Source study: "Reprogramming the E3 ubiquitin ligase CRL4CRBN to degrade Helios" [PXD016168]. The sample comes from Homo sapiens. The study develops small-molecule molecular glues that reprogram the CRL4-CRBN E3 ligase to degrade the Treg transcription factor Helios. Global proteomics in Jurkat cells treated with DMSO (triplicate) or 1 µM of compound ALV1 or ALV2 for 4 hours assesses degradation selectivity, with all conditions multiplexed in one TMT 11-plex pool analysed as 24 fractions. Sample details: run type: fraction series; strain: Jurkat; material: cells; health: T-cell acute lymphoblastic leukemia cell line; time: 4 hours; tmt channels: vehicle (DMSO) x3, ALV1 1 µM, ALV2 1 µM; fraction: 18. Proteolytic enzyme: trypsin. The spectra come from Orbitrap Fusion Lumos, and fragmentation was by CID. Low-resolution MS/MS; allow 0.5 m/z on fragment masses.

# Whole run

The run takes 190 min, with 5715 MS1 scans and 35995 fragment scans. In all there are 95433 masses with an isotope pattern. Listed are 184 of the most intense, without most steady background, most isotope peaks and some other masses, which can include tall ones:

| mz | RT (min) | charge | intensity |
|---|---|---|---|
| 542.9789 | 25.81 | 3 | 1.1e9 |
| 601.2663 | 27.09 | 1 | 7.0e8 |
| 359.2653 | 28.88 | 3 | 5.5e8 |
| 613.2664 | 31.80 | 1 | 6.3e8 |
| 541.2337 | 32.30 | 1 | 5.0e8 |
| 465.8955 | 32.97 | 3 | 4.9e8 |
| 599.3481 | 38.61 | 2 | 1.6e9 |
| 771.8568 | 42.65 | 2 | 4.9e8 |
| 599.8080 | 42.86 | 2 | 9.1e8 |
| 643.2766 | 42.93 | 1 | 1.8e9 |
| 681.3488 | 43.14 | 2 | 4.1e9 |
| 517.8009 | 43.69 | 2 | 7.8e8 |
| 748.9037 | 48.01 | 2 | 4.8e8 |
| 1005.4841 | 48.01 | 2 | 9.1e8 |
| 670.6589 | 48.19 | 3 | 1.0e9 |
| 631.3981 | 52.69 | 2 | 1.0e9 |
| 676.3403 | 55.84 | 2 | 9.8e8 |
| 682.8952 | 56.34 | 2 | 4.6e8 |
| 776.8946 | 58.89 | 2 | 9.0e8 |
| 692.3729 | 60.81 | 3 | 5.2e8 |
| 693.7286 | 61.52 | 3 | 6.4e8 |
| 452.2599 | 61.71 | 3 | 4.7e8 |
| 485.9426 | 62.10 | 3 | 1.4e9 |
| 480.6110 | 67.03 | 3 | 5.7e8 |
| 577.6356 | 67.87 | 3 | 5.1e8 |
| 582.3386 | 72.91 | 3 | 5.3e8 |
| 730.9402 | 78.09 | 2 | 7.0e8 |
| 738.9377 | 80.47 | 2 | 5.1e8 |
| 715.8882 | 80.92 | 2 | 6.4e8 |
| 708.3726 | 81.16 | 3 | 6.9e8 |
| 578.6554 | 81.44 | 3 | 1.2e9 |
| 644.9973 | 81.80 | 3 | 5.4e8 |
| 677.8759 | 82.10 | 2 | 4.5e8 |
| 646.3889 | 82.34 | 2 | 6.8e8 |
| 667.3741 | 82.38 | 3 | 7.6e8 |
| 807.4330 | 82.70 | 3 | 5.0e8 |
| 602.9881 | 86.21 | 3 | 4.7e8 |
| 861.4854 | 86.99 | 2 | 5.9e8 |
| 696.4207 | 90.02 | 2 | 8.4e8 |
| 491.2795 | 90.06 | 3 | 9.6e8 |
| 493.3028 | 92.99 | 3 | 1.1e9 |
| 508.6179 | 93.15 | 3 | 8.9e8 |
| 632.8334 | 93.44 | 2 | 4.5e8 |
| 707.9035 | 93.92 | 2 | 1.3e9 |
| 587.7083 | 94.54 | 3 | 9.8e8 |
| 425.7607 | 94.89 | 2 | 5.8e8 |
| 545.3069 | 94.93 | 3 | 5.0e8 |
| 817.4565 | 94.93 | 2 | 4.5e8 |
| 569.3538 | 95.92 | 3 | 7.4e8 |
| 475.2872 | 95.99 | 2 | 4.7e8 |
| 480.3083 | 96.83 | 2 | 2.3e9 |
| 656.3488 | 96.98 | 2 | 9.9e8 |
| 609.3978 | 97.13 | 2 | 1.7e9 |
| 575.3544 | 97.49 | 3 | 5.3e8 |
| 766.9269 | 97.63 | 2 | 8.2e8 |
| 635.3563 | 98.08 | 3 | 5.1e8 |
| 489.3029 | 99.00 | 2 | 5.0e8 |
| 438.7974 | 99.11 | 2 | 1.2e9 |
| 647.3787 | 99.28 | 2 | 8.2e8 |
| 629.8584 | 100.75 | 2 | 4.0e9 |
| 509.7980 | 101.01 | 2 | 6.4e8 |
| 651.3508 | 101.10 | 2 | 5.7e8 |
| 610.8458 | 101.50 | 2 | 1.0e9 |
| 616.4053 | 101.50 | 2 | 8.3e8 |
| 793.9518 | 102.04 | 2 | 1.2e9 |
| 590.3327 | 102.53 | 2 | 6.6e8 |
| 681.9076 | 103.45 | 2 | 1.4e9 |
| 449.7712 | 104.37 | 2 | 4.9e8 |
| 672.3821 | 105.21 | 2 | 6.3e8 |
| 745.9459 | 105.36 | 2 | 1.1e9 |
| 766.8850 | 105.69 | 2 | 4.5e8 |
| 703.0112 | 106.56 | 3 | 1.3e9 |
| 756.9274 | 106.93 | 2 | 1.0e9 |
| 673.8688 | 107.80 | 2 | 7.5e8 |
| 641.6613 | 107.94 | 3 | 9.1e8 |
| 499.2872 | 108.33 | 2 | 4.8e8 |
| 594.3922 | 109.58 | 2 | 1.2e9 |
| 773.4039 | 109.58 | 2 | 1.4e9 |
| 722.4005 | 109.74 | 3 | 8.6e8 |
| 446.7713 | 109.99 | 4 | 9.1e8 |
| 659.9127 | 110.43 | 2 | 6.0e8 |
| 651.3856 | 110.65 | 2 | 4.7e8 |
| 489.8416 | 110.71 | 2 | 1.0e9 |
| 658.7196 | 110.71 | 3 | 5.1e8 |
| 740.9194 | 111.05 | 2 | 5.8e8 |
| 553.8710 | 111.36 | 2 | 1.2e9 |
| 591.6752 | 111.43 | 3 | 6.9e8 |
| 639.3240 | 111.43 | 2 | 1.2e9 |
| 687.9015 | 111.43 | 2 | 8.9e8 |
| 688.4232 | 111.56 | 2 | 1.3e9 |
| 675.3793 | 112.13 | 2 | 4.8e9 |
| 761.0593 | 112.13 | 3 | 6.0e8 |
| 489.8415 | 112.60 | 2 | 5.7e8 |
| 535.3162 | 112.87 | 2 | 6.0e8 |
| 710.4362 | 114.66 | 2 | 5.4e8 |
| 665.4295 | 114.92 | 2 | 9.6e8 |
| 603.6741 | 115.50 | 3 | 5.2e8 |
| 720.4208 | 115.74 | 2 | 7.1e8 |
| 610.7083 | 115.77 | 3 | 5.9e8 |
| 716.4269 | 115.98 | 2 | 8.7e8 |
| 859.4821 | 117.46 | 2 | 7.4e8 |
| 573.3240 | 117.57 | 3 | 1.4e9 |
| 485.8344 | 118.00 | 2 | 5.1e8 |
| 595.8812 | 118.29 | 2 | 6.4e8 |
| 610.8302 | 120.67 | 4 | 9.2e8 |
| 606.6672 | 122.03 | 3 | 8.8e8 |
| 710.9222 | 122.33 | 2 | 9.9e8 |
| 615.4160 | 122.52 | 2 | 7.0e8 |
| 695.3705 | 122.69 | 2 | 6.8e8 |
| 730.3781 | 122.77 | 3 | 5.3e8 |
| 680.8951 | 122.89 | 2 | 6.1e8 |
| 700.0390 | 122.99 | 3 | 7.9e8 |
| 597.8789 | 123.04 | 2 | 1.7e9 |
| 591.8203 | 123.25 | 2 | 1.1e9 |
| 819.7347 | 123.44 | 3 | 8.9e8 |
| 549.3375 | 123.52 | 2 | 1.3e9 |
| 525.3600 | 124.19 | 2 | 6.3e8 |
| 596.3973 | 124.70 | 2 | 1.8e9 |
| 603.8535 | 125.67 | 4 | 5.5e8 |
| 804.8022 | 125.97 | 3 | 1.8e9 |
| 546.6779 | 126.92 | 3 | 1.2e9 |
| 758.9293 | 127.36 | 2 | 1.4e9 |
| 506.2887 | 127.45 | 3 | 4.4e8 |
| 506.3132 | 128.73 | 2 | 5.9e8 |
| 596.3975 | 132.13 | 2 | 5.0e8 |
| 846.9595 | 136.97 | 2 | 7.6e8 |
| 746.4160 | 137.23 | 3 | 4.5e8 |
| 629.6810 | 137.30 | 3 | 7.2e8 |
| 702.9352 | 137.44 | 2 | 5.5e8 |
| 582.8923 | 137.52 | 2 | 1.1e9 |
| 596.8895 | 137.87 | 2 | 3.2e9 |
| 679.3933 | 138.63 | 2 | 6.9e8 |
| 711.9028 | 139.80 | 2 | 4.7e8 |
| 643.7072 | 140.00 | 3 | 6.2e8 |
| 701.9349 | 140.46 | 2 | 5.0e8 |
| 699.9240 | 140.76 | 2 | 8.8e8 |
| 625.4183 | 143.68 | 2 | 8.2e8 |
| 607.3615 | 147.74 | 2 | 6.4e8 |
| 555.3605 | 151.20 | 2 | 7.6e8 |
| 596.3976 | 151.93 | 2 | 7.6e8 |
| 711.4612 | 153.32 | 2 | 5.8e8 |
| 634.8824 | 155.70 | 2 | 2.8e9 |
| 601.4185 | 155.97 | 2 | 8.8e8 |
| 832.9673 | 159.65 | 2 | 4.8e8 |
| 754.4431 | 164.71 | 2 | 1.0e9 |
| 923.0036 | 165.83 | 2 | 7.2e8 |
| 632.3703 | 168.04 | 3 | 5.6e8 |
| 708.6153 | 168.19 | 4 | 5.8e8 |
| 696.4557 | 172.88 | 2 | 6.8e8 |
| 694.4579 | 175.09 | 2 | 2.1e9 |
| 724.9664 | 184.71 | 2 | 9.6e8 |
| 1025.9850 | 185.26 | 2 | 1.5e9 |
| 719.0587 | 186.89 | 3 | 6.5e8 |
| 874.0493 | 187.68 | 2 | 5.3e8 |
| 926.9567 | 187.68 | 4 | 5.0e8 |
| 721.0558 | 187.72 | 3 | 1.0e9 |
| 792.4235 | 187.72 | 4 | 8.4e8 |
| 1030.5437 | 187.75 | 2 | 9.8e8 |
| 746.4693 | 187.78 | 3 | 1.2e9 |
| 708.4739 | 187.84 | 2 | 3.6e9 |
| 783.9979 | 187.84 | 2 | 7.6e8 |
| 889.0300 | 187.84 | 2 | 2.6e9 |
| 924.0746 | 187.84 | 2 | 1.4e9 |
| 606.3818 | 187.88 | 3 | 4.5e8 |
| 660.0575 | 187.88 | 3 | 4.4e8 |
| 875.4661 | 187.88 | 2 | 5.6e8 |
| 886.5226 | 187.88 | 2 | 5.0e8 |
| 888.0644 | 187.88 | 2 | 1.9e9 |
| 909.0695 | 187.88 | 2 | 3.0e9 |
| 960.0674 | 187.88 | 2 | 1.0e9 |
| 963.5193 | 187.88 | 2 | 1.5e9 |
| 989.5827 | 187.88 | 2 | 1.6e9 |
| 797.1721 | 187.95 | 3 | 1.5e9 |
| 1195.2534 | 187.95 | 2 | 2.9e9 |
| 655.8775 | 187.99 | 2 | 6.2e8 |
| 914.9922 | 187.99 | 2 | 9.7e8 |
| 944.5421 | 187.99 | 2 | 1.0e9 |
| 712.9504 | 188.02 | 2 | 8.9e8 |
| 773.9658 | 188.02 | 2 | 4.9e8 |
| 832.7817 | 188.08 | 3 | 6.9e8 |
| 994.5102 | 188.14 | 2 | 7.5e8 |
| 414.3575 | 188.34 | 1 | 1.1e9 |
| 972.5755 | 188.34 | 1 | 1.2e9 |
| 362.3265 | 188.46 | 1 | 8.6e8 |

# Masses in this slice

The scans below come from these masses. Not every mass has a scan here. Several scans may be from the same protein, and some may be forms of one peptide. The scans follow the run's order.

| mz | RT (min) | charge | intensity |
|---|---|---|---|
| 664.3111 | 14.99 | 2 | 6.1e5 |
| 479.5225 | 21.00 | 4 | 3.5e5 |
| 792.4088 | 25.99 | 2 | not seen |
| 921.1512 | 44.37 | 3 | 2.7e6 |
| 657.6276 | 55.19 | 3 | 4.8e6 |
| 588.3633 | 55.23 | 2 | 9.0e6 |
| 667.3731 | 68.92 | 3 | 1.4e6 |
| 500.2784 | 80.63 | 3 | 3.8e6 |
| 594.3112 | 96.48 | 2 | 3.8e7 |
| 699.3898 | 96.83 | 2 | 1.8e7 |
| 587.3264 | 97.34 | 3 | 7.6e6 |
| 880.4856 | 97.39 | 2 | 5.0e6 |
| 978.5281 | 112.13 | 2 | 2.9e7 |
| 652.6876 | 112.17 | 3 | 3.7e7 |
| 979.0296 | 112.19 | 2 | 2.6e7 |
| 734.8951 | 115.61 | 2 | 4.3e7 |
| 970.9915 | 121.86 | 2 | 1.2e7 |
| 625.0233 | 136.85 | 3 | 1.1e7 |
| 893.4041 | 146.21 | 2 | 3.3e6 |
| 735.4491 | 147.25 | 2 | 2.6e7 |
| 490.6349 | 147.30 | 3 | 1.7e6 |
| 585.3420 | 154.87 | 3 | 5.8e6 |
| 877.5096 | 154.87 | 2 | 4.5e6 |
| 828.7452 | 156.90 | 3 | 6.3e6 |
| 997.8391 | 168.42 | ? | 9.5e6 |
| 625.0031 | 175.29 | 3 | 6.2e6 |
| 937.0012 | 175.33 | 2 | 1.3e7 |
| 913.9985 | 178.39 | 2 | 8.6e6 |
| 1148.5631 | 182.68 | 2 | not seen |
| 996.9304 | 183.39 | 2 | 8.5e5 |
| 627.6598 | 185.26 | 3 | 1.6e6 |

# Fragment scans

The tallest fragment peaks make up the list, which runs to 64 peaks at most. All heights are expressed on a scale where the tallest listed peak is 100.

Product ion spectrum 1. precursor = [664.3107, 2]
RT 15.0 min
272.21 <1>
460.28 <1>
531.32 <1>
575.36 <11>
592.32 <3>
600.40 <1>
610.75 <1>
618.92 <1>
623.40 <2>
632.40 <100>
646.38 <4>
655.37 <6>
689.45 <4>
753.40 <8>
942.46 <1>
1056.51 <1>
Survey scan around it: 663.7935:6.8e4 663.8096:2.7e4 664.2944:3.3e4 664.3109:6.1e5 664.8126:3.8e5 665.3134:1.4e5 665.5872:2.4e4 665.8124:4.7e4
Suggested sequence: (+229.16)-TEDYGM(+15.99)GPGR (fairly high)
Protein: Mediator of RNA polymerase II transcription subunit 12 (MED12, Q93074)
Ion assignments:
b2	460.28
b3	575.36
p-H2O++	655.37
y7	753.40
b6	942.46

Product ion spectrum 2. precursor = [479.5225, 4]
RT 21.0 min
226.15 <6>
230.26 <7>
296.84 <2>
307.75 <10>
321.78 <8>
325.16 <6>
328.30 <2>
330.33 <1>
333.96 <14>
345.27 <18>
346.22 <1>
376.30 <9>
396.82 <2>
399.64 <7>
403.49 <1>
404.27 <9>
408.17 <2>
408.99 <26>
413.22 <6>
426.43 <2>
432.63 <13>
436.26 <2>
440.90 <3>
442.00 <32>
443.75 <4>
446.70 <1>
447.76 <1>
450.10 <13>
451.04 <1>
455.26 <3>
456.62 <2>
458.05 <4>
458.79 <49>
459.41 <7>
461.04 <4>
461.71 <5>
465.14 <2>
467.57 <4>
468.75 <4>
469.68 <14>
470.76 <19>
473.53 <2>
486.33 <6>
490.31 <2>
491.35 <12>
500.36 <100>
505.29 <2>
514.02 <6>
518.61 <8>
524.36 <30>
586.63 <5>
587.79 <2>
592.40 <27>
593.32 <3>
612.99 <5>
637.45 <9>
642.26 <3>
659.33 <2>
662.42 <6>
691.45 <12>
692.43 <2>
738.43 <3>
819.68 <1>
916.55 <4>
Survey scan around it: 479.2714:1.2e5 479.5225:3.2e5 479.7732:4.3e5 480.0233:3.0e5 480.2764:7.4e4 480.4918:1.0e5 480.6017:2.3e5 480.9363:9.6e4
Suggested sequence: (+229.16)-DC(+57.02)HK(+229.16)PQVTDK(+229.16) (high)
Protein: Integrator complex subunit 12 (INTS12, Q96CB8)
Ion assignments:
b3++	321.78
b1	345.27
y1	376.30
b6+++	408.99
b7+++	442.00
y6++	458.79
y2	491.35
b4++	500.36
b2	505.29
y9+++	524.36
y3	592.40
y3 iso1	593.32
b6++	612.99
y7++	637.45
b3	642.26
b7++	662.42
y4	691.45
y4 iso1	692.43
y6	916.55

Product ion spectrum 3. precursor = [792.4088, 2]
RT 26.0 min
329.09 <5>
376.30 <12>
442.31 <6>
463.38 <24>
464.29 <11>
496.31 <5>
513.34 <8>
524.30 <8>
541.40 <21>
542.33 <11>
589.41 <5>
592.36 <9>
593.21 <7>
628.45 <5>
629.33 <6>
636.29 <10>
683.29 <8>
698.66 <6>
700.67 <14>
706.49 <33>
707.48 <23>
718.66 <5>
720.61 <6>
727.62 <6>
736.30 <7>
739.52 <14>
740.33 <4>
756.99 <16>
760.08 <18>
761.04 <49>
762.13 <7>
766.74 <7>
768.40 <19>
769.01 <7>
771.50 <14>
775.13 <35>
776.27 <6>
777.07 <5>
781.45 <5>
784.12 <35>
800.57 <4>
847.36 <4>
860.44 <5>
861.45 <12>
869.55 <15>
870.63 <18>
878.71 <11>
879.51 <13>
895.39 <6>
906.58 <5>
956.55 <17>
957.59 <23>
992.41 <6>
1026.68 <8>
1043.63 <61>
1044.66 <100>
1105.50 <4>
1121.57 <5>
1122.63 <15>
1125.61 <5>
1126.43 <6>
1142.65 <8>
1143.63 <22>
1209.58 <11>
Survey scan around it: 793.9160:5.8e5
Suggested sequence: LAEQVSSYNESK(+229.16) (high)
Protein: GPALPP motifs-containing protein 1 (GPALPP1, Q8IXQ4)
Ion assignments:
y1	376.30
b4	442.31
y2	463.38
a5	513.34
b5-NH3	524.30
b5	541.40
y3	592.36
b6	628.45
y10++	700.67
y4	706.49
b8-H2O	860.44
b8-NH3	861.45
y5	869.55
y6	956.55
b9	992.41
y7	1043.63
b10	1121.57
y8-NH3	1125.61
y8	1142.65

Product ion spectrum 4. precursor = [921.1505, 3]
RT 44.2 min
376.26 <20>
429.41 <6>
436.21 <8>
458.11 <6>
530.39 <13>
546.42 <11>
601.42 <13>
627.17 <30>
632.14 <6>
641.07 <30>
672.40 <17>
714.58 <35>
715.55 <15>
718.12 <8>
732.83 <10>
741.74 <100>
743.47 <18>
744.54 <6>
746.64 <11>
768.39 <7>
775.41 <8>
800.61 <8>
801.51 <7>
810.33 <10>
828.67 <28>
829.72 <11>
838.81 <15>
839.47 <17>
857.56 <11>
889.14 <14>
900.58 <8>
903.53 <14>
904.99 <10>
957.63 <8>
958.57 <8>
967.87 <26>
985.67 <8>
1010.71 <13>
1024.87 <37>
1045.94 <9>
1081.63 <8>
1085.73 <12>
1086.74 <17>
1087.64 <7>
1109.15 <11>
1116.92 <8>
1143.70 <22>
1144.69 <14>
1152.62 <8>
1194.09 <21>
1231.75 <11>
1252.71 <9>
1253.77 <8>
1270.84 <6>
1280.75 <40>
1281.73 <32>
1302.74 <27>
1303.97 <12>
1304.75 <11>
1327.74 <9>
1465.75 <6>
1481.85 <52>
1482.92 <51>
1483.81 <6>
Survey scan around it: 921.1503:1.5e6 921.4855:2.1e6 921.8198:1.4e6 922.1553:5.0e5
Suggested sequence: (+229.16)-ASAAAAAGGGATGHPGGGQGAENPAGLK(+229.16) (high)
Protein: Sperm-associated antigen 1 (SPAG1, Q07617)
Ion assignments:
y1	376.26
b9++	429.41
b4	530.39
y3	546.42
b5	601.42
b14-H2O++	632.14
b14++	641.07
b6	672.40
y5	714.58
y5 iso1	715.55
b16++	718.12
y14++	741.74
b7	743.47
b7 iso1	744.54
b17++	746.64
b8	800.61
y15++	810.33
y6	828.67
y6 iso1	829.72
y16++ or b19++	838.81
b9	857.56
y17++	889.14
y7	957.63
b22-H2O++	958.57
b22++	967.87
b11	985.67
b23++	1024.87
y22++	1045.94
y9	1085.73
b12	1086.74
b12 iso1	1087.64
y24++	1116.92
b13	1143.70
b13 iso1	1144.69
y11-H2O or a14	1252.71
y11	1270.84
b14	1280.75
b14 iso1	1281.73
y12	1327.74
y14	1481.85
y14 iso1	1482.92

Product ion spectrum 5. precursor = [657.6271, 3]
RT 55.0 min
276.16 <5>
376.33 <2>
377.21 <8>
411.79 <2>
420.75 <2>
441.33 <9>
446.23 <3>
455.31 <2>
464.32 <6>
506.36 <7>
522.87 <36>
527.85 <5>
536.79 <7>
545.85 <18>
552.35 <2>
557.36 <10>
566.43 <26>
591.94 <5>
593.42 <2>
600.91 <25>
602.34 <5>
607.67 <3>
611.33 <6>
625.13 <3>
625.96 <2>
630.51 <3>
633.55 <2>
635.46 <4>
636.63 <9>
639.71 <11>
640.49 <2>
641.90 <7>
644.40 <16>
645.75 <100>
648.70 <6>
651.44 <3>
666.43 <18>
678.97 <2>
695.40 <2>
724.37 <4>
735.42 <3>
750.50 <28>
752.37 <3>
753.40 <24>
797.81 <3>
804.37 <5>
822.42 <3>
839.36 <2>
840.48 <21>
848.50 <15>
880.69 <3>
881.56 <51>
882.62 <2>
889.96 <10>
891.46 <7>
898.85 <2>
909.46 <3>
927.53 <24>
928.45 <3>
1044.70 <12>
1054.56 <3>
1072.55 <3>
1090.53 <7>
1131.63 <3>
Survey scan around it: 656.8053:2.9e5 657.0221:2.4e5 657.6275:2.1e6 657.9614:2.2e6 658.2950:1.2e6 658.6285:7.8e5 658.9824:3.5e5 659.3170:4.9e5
Suggested sequence: (+229.16)-EYEVMYSSSC(+57.02)ETTR (high)
Protein: La-related protein 4 (LARP4, Q71RC2)
Ion assignments:
y7++	420.75
b5++	441.33
y8++	464.32
y4	506.36
b6++	522.87
y9++	545.85
b7-H2O++	557.36
b7++	566.43
b8-H2O++	600.91
y10++	611.33
b9-H2O++	644.40
b3	651.44
y5	666.43
y6-H2O	735.42
b4	750.50
y6	753.40
y7-H2O	822.42
y7	840.48
b12++	848.50
b5	881.56
b5 iso1	882.62
b13-H2O++	889.96
y8-H2O	909.46
y8	927.53
y8 iso1	928.45
b6	1044.70
y9-H2O	1072.55
y9	1090.53
b7	1131.63

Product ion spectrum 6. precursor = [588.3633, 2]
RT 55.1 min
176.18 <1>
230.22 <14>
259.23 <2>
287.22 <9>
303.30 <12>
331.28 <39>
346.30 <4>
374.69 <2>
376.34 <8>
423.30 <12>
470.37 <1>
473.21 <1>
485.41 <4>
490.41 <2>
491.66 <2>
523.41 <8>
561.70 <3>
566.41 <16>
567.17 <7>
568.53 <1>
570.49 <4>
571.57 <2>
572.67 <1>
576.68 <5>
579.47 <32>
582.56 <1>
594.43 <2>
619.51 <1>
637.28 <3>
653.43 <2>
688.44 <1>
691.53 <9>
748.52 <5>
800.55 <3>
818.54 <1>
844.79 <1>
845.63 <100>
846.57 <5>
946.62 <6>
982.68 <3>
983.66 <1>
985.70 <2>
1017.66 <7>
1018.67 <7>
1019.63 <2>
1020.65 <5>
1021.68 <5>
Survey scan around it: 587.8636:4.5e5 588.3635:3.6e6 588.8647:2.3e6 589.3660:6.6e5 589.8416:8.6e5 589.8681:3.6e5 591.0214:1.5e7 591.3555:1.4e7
Suggested sequence: (+229.16)-TPGPAFK(+229.16) (high)
Protein: Splicing factor ESS-2 homolog (ESS2, Q96DF8)
Ion assignments:
a1	303.30
b1	331.28
y4++	346.30
y1	376.34
y6++	423.30
b3	485.41
y2	523.41
p-H2O++	579.47
y3	594.43
b5	653.43
y4	691.53
y5	748.52
b6	800.55
y6	845.63
y6 iso1	846.57

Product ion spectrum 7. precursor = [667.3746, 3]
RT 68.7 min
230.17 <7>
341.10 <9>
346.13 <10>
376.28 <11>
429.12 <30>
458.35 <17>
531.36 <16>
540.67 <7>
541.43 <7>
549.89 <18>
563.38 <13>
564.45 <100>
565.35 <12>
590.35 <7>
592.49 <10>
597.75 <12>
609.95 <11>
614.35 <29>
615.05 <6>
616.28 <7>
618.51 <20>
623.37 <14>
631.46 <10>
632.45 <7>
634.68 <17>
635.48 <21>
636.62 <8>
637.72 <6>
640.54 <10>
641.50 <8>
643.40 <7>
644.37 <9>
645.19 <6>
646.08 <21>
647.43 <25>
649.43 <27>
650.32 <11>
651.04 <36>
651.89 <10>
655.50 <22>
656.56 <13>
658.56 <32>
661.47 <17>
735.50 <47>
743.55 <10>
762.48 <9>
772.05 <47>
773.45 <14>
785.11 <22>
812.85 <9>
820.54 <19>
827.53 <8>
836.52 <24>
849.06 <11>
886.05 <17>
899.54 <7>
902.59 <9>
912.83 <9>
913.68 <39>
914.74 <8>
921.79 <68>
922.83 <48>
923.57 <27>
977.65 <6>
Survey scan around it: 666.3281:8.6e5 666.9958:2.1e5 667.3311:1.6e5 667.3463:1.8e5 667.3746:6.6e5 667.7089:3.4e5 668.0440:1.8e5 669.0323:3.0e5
Suggested sequence: (+229.16)-VEGPK(+229.16)EELEVAGER (high)
Protein: ETS domain-containing protein Elk-1 (ELK1, P19419)
Ion assignments:
b2	458.35
y5	531.36
b6++	549.89
b7++	614.35
y6-NH3	643.40
p-H2O+++	661.47
b9++	735.50
y11++	743.55
y12++	772.05
y7	773.45
b10++	785.11
b11++	820.54
y13-H2O++	827.53
y13++	836.52
b12++	849.06
y8	902.59
b13++	913.68

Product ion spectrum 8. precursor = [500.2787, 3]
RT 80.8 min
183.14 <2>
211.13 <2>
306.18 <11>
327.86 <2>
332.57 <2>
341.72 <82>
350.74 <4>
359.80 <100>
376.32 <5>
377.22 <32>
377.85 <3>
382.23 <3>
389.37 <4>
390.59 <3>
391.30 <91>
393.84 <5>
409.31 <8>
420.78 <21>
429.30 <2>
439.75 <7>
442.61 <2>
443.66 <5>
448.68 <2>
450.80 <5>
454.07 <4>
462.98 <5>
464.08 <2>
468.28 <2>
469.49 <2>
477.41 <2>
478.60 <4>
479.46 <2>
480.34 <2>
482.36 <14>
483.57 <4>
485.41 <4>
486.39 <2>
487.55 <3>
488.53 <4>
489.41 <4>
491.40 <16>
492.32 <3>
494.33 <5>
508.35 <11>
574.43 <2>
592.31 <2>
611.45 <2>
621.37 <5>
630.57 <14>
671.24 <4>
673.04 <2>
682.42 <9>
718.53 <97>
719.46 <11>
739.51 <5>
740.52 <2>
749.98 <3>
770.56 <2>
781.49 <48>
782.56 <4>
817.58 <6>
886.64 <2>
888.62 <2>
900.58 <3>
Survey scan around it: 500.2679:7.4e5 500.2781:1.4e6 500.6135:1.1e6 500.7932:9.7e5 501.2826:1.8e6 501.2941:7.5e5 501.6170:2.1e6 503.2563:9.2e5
Suggested sequence: (+229.16)-DHEAVPLSVFR (high)
Protein: Tubulin polyglutamylase complex subunit 1 (TPGS1, Q6ZTW0)
Ion assignments:
b3++	306.18
b4++	341.72
y6++	359.80
b5++	391.30
y7++	409.31
b2	482.36
y4-NH3	491.40
y4-NH3 iso1	492.32
y4	508.35
b3	611.45
y5	621.37
b4	682.42
y6	718.53
y6 iso1	719.46
b5	781.49
b5 iso1	782.56
y7	817.58
y8	888.62

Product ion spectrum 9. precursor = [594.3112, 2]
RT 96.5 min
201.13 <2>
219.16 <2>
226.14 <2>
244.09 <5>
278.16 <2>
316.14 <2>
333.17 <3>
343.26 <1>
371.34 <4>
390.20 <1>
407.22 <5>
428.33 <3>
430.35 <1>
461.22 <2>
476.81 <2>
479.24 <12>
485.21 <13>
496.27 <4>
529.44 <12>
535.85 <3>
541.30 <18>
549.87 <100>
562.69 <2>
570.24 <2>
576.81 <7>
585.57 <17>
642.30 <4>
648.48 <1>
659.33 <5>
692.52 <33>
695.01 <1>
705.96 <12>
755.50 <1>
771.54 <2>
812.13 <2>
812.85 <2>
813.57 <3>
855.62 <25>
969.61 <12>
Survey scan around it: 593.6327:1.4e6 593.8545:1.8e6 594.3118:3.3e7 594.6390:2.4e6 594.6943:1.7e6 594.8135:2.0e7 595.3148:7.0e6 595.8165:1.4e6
Suggested sequence: (+229.16)-ISVYYNEA (high)
Protein: Tubulin beta chain (TUBB, P07437) (or a close relative)
Ion assignments:
y2	219.16
y3	333.17
y4-NH3	479.24
y4	496.27
b3	529.44
p-H2O++	585.57
y5-NH3	642.30
y5	659.33
b4	692.52
b5	855.62
b6	969.61

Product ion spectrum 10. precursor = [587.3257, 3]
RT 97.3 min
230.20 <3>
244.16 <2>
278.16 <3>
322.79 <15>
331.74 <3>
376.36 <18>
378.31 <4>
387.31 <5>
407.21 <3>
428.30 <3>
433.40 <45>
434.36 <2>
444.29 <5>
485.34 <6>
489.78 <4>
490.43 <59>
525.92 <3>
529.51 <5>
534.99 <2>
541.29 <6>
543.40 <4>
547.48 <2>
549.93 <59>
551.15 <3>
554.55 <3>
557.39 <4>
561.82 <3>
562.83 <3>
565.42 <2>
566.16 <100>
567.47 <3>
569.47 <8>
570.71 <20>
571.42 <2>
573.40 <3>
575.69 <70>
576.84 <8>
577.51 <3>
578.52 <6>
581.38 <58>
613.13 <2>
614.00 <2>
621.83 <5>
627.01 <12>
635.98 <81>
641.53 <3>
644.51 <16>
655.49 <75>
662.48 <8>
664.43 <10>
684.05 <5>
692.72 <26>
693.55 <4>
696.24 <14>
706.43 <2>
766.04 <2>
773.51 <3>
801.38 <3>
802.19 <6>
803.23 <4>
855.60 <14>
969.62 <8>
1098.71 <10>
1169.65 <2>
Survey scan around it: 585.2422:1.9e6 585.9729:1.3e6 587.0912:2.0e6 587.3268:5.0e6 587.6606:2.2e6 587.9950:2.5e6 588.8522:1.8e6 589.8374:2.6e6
Compared with scan 9, the neutral mass is about 572.35 Da heavier. Recurring here: scan 9's b3, b5 and b6.
Suggested sequence: (+229.16)-ISVYYNEATGGK(+229.16) (high)
Protein: Tubulin beta chain (TUBB, P07437)
Ion assignments:
y1	376.36
y2	433.40
y2 iso1	434.36
b6++	485.34
y3	490.43
b3	529.51
y8++	534.99
b7++	549.93
p-H2O+++	581.38
b9-H2O++	627.01
b9++	635.98
y5-H2O	644.51
b10-H2O++	655.49
y5	662.48
b10++	664.43
y6-H2O	773.51
b5	855.60
b6	969.62
b7	1098.71
b8	1169.65

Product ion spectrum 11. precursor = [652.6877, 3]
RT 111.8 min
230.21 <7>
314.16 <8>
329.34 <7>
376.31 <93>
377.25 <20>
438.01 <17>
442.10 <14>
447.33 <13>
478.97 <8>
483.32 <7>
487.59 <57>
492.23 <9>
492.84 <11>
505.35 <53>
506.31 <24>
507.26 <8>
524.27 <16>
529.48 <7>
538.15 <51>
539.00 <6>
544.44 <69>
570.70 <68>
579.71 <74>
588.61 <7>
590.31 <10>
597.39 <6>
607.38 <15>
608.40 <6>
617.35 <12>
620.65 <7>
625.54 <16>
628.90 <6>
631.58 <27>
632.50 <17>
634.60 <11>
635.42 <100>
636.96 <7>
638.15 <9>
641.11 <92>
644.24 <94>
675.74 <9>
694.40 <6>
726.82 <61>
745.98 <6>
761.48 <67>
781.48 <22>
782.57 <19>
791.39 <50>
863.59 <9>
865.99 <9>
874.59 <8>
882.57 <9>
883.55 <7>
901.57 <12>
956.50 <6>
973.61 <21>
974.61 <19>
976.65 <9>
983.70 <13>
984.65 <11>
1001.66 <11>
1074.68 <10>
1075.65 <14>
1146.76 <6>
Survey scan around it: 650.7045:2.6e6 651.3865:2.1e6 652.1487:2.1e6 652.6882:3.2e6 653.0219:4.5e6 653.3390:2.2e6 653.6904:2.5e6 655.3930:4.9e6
Suggested sequence: (+229.16)-GPVNYNVTTEFEK(+229.16) (high)
Protein: GPALPP motifs-containing protein 1 (GPALPP1, Q8IXQ4)
Ion assignments:
y1	376.31
y1 iso1	377.25
b6++	438.01
y5++	442.10
b3	483.32
b7++	487.59
y6++	492.23
y2	505.35
y2 iso1	506.31
b8++	538.15
b9++	588.61
b4	597.39
y3-NH3	635.42
b11++	726.82
y4	781.48
b12++	791.39
b6	874.59
y5	882.57
b7-NH3	956.50
b7	973.61
y6	983.70
b8	1074.68

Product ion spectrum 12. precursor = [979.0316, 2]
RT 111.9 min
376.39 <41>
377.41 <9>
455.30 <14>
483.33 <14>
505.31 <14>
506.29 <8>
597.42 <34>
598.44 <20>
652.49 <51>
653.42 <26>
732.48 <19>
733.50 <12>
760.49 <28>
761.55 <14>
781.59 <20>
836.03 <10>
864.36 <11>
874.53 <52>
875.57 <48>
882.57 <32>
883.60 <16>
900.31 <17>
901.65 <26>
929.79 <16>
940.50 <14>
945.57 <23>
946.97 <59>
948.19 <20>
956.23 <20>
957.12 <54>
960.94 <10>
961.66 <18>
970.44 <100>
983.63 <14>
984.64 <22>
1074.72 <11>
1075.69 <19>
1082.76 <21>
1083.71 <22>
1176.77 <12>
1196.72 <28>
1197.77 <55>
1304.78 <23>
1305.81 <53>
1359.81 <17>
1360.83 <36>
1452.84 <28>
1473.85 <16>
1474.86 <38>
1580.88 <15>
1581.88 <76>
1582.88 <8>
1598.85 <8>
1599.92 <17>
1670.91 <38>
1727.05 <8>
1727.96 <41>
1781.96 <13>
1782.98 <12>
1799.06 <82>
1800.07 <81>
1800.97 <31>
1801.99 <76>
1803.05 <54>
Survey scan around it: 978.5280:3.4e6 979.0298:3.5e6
Suggested sequence: (+229.16)-GPVNYNVTTEFEK(+229.16) with an M+1 precursor (low) / (+229.16)-GPVNYN(+0.98)VTTEFEK(+229.16) (very low) / (+229.16)-GPVN(+0.98)YNVTTEFEK(+229.16) (very low)
The 1 Da shift has two readings: isotope or deamidation.
Protein: GPALPP motifs-containing protein 1 (GPALPP1, Q8IXQ4)
Ion assignments (best match):
y1	376.39
y1 iso1	377.41
a3	455.30
b3	483.33
y2	505.31
b4	597.42
y3	652.49
y3 iso1	653.42
a5	732.48
b5	760.49
b5 iso1	761.55
y4	781.59
b6	874.53
y5	882.57
y5 iso1	883.60
a7	945.57
p-NH3++	970.44
y6	983.63
b8	1074.72
y7	1082.76
y8	1196.72
b10	1304.78
y9	1359.81
y10	1473.85
b12	1580.88

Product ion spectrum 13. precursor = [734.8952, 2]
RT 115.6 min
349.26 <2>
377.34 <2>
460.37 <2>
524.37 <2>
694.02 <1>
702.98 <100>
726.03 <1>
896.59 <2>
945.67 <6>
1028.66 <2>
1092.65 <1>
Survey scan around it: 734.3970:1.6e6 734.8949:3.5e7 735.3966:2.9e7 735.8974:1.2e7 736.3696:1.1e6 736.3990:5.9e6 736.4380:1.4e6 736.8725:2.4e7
Suggested sequence: (+229.16)-FM(+15.99)PGFAPLTSR (fairly high)
Protein: Tubulin beta chain (TUBB, P07437) (or a close relative)
Ion assignments:
b1	377.34
b2	524.37
b6	896.59
y9	945.67
y10	1092.65

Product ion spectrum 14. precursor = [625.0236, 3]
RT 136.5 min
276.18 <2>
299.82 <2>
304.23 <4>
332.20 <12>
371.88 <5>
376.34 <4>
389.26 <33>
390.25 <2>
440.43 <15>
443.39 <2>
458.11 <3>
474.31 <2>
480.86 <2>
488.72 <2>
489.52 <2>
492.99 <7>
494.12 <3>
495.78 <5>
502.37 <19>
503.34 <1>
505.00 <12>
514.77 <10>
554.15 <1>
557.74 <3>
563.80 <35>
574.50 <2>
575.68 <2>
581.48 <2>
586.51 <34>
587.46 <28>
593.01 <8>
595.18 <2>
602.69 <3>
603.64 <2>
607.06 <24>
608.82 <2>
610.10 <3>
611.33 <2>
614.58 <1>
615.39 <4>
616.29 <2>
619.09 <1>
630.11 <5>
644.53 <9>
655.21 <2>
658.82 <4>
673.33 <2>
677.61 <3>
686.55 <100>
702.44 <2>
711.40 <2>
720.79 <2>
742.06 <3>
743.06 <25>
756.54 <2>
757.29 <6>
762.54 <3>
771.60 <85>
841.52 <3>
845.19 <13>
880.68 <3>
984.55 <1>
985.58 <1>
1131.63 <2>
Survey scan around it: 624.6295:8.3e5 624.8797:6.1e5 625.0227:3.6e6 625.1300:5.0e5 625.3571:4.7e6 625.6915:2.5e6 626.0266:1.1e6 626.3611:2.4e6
Suggested sequence: (+42.01)-AAFGILSYEHRPLK(+229.16) (high)
Protein: Mediator of RNA polymerase II transcription subunit 12 (MED12, Q93074)
Ion assignments:
a3	304.23
b3	332.20
y4++	371.88
y1	376.34
b4	389.26
b4 iso1	390.25
y5++	440.43
a5	474.31
y2	489.52
b5	502.37
b5 iso1	503.34
y6++	505.00
y11+++	514.77
y12+++	563.80
y3	586.51
b6	615.39
b6 iso1	616.29
y8++	630.11
b11++	644.53
y9-H2O++	677.61
y9++	686.55
b7	702.44
y10++	743.06
y11-H2O++	762.54
y11++	771.60
y12++	845.19
y13++	880.68
b10	1131.63

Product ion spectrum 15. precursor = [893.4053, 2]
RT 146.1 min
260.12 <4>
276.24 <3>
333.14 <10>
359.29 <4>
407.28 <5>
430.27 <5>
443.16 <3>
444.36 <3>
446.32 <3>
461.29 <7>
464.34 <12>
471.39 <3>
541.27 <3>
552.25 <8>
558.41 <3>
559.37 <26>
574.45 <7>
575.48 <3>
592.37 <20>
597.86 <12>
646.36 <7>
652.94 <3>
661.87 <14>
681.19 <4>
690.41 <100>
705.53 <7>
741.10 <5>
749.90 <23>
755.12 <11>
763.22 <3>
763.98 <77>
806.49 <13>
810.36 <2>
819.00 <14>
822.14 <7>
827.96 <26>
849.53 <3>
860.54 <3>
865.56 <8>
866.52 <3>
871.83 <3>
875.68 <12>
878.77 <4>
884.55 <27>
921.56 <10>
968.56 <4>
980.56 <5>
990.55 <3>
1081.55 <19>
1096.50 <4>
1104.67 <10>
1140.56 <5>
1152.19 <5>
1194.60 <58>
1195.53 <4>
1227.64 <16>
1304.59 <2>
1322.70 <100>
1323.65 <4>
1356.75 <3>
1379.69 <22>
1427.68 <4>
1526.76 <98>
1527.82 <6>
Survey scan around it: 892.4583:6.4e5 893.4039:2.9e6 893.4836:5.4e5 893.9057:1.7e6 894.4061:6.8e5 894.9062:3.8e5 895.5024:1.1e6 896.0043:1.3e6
Suggested sequence: (+229.16)-EAESC(+57.02)DC(+57.02)LQGFQL (high)
Protein: Tubulin beta chain (TUBB, P07437) (or a close relative)
Ion assignments:
b1	359.29
y3	407.28
b2	430.27
y4-H2O	446.32
y4	464.34
b3	559.37
y5-H2O	574.45
y5	592.37
b4	646.36
y6	705.53
b5	806.49
y7	865.56
y7 iso1	866.52
p-H2O++	884.55
b6	921.56
y8	980.56
b7	1081.55
y9	1140.56
b8	1194.60
b8 iso1	1195.53
y10	1227.64
b9-H2O	1304.59
b9	1322.70
b9 iso1	1323.65
y11	1356.75
b10	1379.69
y12	1427.68
b11	1526.76
b11 iso1	1527.82

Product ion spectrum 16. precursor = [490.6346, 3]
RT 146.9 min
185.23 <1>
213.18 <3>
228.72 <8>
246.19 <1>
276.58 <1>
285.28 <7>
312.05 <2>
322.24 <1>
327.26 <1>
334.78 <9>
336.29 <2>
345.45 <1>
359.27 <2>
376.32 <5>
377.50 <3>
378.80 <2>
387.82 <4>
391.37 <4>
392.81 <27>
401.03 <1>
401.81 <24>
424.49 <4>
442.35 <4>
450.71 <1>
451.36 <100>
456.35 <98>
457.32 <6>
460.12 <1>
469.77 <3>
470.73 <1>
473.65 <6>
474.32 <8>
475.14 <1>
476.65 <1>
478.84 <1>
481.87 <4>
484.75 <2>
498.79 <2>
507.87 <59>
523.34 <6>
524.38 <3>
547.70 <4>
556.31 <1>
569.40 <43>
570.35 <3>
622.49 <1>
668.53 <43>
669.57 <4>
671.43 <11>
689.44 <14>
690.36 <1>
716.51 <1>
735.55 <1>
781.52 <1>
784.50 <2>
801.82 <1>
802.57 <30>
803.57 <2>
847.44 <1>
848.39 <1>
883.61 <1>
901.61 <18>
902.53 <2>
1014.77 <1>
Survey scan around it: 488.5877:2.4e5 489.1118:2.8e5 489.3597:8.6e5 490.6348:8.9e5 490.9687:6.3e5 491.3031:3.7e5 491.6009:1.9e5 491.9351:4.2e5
Suggested sequence: (+229.16)-SIDGSIVLPLAR (high)
Protein: Endoplasmic reticulum transmembrane helix translocase (ATP13A1, Q9HD20)
Ion assignments:
y4++	228.72
y5++	285.28
y6++	334.78
y7++	391.37
b6-H2O++	392.81
b6++	401.81
b7-H2O++	442.35
b7++	451.36
y4	456.35
y4 iso1	457.32
p-H2O+++	484.75
b8++	507.87
y5	569.40
y5 iso1	570.35
y6	668.53
y6 iso1	669.57
b5-H2O	671.43
b5	689.44
b5 iso1	690.36
b6-H2O	784.50
b6	802.57
b6 iso1	803.57
b7	901.61
b7 iso1	902.53

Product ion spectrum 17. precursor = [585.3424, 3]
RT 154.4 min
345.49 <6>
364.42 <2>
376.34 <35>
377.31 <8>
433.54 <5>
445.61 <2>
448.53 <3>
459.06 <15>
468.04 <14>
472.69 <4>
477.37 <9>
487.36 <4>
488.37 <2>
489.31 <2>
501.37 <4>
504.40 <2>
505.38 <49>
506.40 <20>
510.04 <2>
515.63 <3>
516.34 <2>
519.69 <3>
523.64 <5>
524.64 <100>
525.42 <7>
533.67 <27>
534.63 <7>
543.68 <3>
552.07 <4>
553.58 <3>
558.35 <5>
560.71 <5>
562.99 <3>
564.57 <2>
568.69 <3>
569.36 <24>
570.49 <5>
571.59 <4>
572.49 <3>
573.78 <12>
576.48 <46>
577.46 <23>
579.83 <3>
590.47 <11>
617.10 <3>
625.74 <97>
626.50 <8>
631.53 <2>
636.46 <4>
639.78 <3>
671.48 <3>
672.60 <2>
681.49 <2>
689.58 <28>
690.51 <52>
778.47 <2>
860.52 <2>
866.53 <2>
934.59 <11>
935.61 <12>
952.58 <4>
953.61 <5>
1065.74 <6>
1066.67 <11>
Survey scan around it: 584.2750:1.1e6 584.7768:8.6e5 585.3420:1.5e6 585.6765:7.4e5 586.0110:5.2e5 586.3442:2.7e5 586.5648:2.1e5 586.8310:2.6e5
Suggested sequence: (+229.16)-ISSNFSSIIAEK(+229.16) (high)
Protein: Mediator of RNA polymerase II transcription subunit 12 (MED12, Q93074)
Ion assignments:
y1	376.34
y1 iso1	377.31
b6++	433.54
b7-H2O++	468.04
y2	505.38
y2 iso1	506.40
b8-H2O++	524.64
b8++	533.67
y3	576.48
y3 iso1	577.46
b10++	625.74
y4	689.58
b5	778.47
b7-H2O	934.59
b7-NH3	935.61
b7	952.58
b8	1065.74

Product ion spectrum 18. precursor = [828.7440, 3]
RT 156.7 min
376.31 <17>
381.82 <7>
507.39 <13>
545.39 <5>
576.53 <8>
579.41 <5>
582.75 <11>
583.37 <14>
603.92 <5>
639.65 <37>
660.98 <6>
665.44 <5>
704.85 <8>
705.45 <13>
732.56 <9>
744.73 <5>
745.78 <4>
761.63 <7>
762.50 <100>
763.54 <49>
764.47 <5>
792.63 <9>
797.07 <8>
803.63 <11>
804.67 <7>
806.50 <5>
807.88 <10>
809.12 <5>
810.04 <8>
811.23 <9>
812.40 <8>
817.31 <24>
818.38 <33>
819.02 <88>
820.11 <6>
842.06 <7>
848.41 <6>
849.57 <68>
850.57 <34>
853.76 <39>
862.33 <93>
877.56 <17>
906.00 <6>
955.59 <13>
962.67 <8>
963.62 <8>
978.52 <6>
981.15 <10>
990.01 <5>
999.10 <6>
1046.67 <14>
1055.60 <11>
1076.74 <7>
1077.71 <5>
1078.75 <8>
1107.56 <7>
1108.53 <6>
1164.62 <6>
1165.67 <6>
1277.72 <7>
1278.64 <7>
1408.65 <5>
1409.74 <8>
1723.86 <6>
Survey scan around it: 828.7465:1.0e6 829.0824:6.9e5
Suggested sequence: (+229.16)-C(+57.02)SAEEATEGLMNLSPSAMK(+229.16) (high)
Protein: Phosphorylase b kinase regulatory subunit alpha, skeletal muscle isoform (PHKA1, P46020)
Ion assignments:
y1	376.31
y5++	381.82
y2	507.39
b9++	582.75
b10++	639.65
y10++	660.98
y4	665.44
b11++	704.85
y5	762.50
y5 iso1	763.54
b5	806.50
b13++	818.38
y6	849.57
y6 iso1	850.57
b14++	862.33
b6	877.56
y7	962.67
b7	978.52
y8	1076.74
y8 iso1	1077.71
b8	1107.56
b9	1164.62
b10	1277.72
b10 iso1	1278.64
b11	1408.65

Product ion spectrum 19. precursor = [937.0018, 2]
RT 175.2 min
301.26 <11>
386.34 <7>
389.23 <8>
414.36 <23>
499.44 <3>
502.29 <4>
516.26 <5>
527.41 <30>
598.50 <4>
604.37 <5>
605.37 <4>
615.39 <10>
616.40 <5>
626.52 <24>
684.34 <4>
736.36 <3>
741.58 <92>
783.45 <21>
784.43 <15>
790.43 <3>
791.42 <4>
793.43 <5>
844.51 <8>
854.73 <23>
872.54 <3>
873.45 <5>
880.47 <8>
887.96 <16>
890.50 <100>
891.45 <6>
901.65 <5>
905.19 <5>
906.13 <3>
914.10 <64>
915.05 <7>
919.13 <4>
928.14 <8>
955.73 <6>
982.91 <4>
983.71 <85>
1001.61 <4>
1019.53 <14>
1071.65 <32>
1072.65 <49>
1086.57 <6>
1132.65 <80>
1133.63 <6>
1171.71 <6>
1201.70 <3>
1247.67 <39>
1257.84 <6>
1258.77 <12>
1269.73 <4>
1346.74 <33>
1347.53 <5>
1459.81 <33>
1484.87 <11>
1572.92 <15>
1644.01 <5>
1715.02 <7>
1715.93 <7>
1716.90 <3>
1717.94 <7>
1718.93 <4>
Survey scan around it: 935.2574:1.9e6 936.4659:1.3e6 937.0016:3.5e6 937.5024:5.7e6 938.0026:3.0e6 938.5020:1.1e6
Suggested sequence: (+229.16)-AILVDLEPGTMDS(+27.99)VR (fairly high)
Protein: Tubulin beta chain (TUBB, P07437) (or a close relative)
Ion assignments:
b1	301.26
a2	386.34
y3	389.23
b2	414.36
a3	499.44
b3	527.41
a4	598.50
y11-H2O++	615.39
b4	626.52
y6	736.36
b5	741.58
y7	793.43
b6	854.73
y8-H2O	872.54
y8-NH3	873.45
y8	890.50
y8 iso1	891.45
p-H2O++	928.14
a7	955.73
b7	983.71
y9-H2O	1001.61
y9	1019.53
y10	1132.65
y10 iso1	1133.63
y11	1247.67
y12	1346.74
y13	1459.81
b12	1484.87
y14	1572.92

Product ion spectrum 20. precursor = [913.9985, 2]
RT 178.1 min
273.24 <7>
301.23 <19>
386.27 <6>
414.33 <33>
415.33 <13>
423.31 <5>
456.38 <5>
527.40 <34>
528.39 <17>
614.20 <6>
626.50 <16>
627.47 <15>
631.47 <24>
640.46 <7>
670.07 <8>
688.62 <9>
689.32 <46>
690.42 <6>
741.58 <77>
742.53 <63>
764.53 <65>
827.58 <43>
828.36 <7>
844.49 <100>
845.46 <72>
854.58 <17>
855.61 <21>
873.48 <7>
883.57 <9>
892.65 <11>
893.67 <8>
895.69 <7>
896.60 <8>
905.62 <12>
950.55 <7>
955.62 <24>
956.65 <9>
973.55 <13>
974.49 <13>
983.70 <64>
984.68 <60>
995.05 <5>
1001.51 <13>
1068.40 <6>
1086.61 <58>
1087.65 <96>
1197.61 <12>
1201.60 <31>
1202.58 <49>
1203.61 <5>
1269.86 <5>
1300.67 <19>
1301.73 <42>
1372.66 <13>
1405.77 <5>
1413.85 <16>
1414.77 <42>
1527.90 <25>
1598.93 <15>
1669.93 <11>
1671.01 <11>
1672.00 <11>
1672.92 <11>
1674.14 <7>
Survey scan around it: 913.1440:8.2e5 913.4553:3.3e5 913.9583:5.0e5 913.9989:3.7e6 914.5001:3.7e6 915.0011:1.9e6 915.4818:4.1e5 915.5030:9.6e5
Suggested sequence: (+229.16)-AILVDLEPGT(-18.01)MDSVR (very low) / (+229.16)-AILVDLEPGTMDS(-18.01)VR (very low) / (+229.16)-AILVDLEPGTMD(-18.01)SVR (very low)
The site of the modification is ambiguous.
Protein: Tubulin beta chain (TUBB, P07437) (or a close relative)
Ion assignments (best match):
a1	273.24
b1	301.23
a2	386.27
b2	414.33
b3	527.40
b4	626.50
b5	741.58
y8	844.49
b6	854.58
y9	973.55
b7	983.70
y10	1086.61
y11	1201.60
y12	1300.67
y13	1413.85

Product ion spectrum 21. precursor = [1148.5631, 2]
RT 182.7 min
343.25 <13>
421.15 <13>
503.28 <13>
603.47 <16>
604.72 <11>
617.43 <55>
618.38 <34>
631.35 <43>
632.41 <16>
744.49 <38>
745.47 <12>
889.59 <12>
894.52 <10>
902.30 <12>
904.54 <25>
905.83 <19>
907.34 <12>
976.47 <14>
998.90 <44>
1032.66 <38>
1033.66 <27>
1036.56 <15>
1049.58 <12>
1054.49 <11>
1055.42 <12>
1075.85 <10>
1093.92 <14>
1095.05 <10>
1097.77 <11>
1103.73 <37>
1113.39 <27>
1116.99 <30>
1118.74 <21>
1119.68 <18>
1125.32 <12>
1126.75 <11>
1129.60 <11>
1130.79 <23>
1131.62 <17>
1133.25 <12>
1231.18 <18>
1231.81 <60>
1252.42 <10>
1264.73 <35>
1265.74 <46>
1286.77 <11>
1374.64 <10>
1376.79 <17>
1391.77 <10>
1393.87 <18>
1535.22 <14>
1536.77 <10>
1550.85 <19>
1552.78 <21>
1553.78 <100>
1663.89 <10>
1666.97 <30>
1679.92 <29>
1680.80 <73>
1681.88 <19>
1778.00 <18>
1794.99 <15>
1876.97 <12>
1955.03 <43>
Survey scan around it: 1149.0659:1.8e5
Suggested sequence: (+229.16)-LC(+57.02)QIC(+57.02)QNPFC(+57.02)EPVFVR (high)
Protein: Transforming growth factor-beta receptor-associated protein 1 (TGFBRAP1, Q8WUH2)
Ion assignments:
b1	343.25
b2	503.28
a3	603.47
y5	617.43
b3	631.35
b3 iso1	632.41
b4	744.49
b4 iso1	745.47
y7-NH3	889.59
b5	904.54
b6	1032.66
b6 iso1	1033.66
y8-NH3	1036.56
a7	1118.74
b7-NH3	1129.60
y10	1264.73
y11-H2O	1374.64
b10	1550.85
y12	1552.78
b11	1679.92

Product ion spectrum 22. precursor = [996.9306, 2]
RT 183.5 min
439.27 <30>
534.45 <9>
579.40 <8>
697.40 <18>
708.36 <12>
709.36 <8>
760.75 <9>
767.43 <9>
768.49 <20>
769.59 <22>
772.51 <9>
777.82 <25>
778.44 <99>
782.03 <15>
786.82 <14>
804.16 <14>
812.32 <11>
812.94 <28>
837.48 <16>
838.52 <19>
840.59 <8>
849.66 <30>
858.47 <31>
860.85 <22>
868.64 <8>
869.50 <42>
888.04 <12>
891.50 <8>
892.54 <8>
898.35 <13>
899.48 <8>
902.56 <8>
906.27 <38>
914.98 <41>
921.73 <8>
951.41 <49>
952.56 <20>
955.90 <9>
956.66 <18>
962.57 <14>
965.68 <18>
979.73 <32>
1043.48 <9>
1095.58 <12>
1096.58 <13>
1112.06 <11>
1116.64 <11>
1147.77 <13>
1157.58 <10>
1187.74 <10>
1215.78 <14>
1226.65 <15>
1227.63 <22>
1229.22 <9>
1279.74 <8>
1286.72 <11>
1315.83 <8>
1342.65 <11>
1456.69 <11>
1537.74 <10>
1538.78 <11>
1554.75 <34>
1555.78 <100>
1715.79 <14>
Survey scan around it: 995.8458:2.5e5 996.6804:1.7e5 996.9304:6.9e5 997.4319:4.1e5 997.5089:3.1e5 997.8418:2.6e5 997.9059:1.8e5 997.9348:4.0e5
Suggested sequence: (+229.16)-SDFEENGSMDNVC(+57.02)LF (fairly high)
Protein: V-type proton ATPase subunit B, brain isoform (ATP6V1B2, P21281)
Ion assignments:
y3	439.27
b3	579.40
b4	708.36
y6	767.43
b5	837.48
y7	898.35
y7 iso1	899.48
b6	951.41
b6 iso1	952.56
b8	1095.58
b9	1226.65
b12-NH3	1537.74
b12-NH3 iso1	1538.78
b12	1554.75

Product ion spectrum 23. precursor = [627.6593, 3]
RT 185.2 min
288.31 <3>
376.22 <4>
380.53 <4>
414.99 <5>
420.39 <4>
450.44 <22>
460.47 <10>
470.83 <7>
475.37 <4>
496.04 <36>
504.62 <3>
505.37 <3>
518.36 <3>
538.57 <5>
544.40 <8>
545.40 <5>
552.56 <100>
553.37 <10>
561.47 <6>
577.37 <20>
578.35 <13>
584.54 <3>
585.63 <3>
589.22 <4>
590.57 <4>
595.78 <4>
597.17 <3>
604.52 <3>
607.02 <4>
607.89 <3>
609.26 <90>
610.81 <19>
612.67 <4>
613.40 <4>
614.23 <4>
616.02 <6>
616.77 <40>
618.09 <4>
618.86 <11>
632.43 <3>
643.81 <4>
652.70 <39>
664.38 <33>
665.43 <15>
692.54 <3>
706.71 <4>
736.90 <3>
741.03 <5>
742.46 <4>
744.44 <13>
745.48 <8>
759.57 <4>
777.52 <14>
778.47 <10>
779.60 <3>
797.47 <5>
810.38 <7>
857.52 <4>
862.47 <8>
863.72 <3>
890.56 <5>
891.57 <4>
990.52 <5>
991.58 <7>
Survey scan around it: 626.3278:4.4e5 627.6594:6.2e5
Suggested sequence: unknown

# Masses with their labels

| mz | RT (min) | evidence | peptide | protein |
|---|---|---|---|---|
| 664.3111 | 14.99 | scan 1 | (+229.16)-TEDYGM(+15.99)GPGR | MED12 |
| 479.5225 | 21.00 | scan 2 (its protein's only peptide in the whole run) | (+229.16)-DC(+57.02)HK(+229.16)PQVTDK(+229.16) | INTS12 (rests on one peptide) |
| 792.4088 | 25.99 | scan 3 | LAEQVSSYNESK(+229.16) | GPALPP1 |
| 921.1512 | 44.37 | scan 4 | (+229.16)-ASAAAAAGGGATGHPGGGQGAENPAGLK(+229.16) | SPAG1 |
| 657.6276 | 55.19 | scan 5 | (+229.16)-EYEVMYSSSC(+57.02)ETTR | LARP4 |
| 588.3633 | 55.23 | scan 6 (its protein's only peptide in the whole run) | (+229.16)-TPGPAFK(+229.16) | ESS2 (rests on one peptide) |
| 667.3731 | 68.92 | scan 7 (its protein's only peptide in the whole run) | (+229.16)-VEGPK(+229.16)EELEVAGER | ELK1 (rests on one peptide) |
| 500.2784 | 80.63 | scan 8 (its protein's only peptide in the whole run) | (+229.16)-DHEAVPLSVFR | TPGS1 (rests on one peptide) |
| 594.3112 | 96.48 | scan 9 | (+229.16)-ISVYYNEA | TUBB (or a close relative) |
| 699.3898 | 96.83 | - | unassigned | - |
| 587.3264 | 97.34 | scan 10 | (+229.16)-ISVYYNEATGGK(+229.16) | TUBB |
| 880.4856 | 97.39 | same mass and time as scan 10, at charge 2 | (+229.16)-ISVYYNEATGGK(+229.16) | TUBB |
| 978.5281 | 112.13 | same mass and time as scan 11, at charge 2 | (+229.16)-GPVNYNVTTEFEK(+229.16) | GPALPP1 |
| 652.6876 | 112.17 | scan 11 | (+229.16)-GPVNYNVTTEFEK(+229.16) | GPALPP1 |
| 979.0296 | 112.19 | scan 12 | (+229.16)-GPVNYNVTTEFEK(+229.16) with an M+1 precursor (uncertain) | GPALPP1 |
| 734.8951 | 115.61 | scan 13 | (+229.16)-FM(+15.99)PGFAPLTSR | TUBB (or a close relative) |
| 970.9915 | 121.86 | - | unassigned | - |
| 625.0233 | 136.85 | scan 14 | (+42.01)-AAFGILSYEHRPLK(+229.16) | MED12 |
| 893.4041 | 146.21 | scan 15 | (+229.16)-EAESC(+57.02)DC(+57.02)LQGFQL | TUBB (or a close relative) |
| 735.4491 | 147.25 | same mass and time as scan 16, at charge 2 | (+229.16)-SIDGSIVLPLAR | ATP13A1 |
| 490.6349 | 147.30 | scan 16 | (+229.16)-SIDGSIVLPLAR | ATP13A1 |
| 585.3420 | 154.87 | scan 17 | (+229.16)-ISSNFSSIIAEK(+229.16) | MED12 |
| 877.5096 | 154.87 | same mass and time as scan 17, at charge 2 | (+229.16)-ISSNFSSIIAEK(+229.16) | MED12 |
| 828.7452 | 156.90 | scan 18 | (+229.16)-C(+57.02)SAEEATEGLMNLSPSAMK(+229.16) | PHKA1 |
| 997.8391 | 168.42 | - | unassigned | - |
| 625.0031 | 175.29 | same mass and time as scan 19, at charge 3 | (+229.16)-AILVDLEPGTMDS(+27.99)VR | TUBB (or a close relative) |
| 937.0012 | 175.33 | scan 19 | (+229.16)-AILVDLEPGTMDS(+27.99)VR | TUBB (or a close relative) |
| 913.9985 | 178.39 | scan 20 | (+229.16)-AILVDLEPGT(-18.01)MDSVR (site uncertain) | TUBB (or a close relative) |
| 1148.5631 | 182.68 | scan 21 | (+229.16)-LC(+57.02)QIC(+57.02)QNPFC(+57.02)EPVFVR | TGFBRAP1 |
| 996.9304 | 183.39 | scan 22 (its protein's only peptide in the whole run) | (+229.16)-SDFEENGSMDNVC(+57.02)LF | ATP6V1B2 (rests on one peptide) |
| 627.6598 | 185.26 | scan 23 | unassigned | - |

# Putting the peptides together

- Scans 1, 14 and 17: 3 peptides of Mediator of RNA polymerase II transcription subunit 12 (MED12, Q93074). These scans cover residues 2-15, 69-80 and 1799-1808 of its 2177 residues.
- Scans 3, 11 and 12: 2 peptides of GPALPP motifs-containing protein 1 (GPALPP1, Q8IXQ4). These scans cover residues 154-166 and 260-271 of its 340 residues.
- Scans 9, 10, 13, 15, 19 and 20: 5 peptides of Tubulin beta chain (TUBB, P07437). These scans cover residues 47-58, 63-77, 123-135 and 266-276 of its 444 residues. 4 of the peptides could also come from a close relative.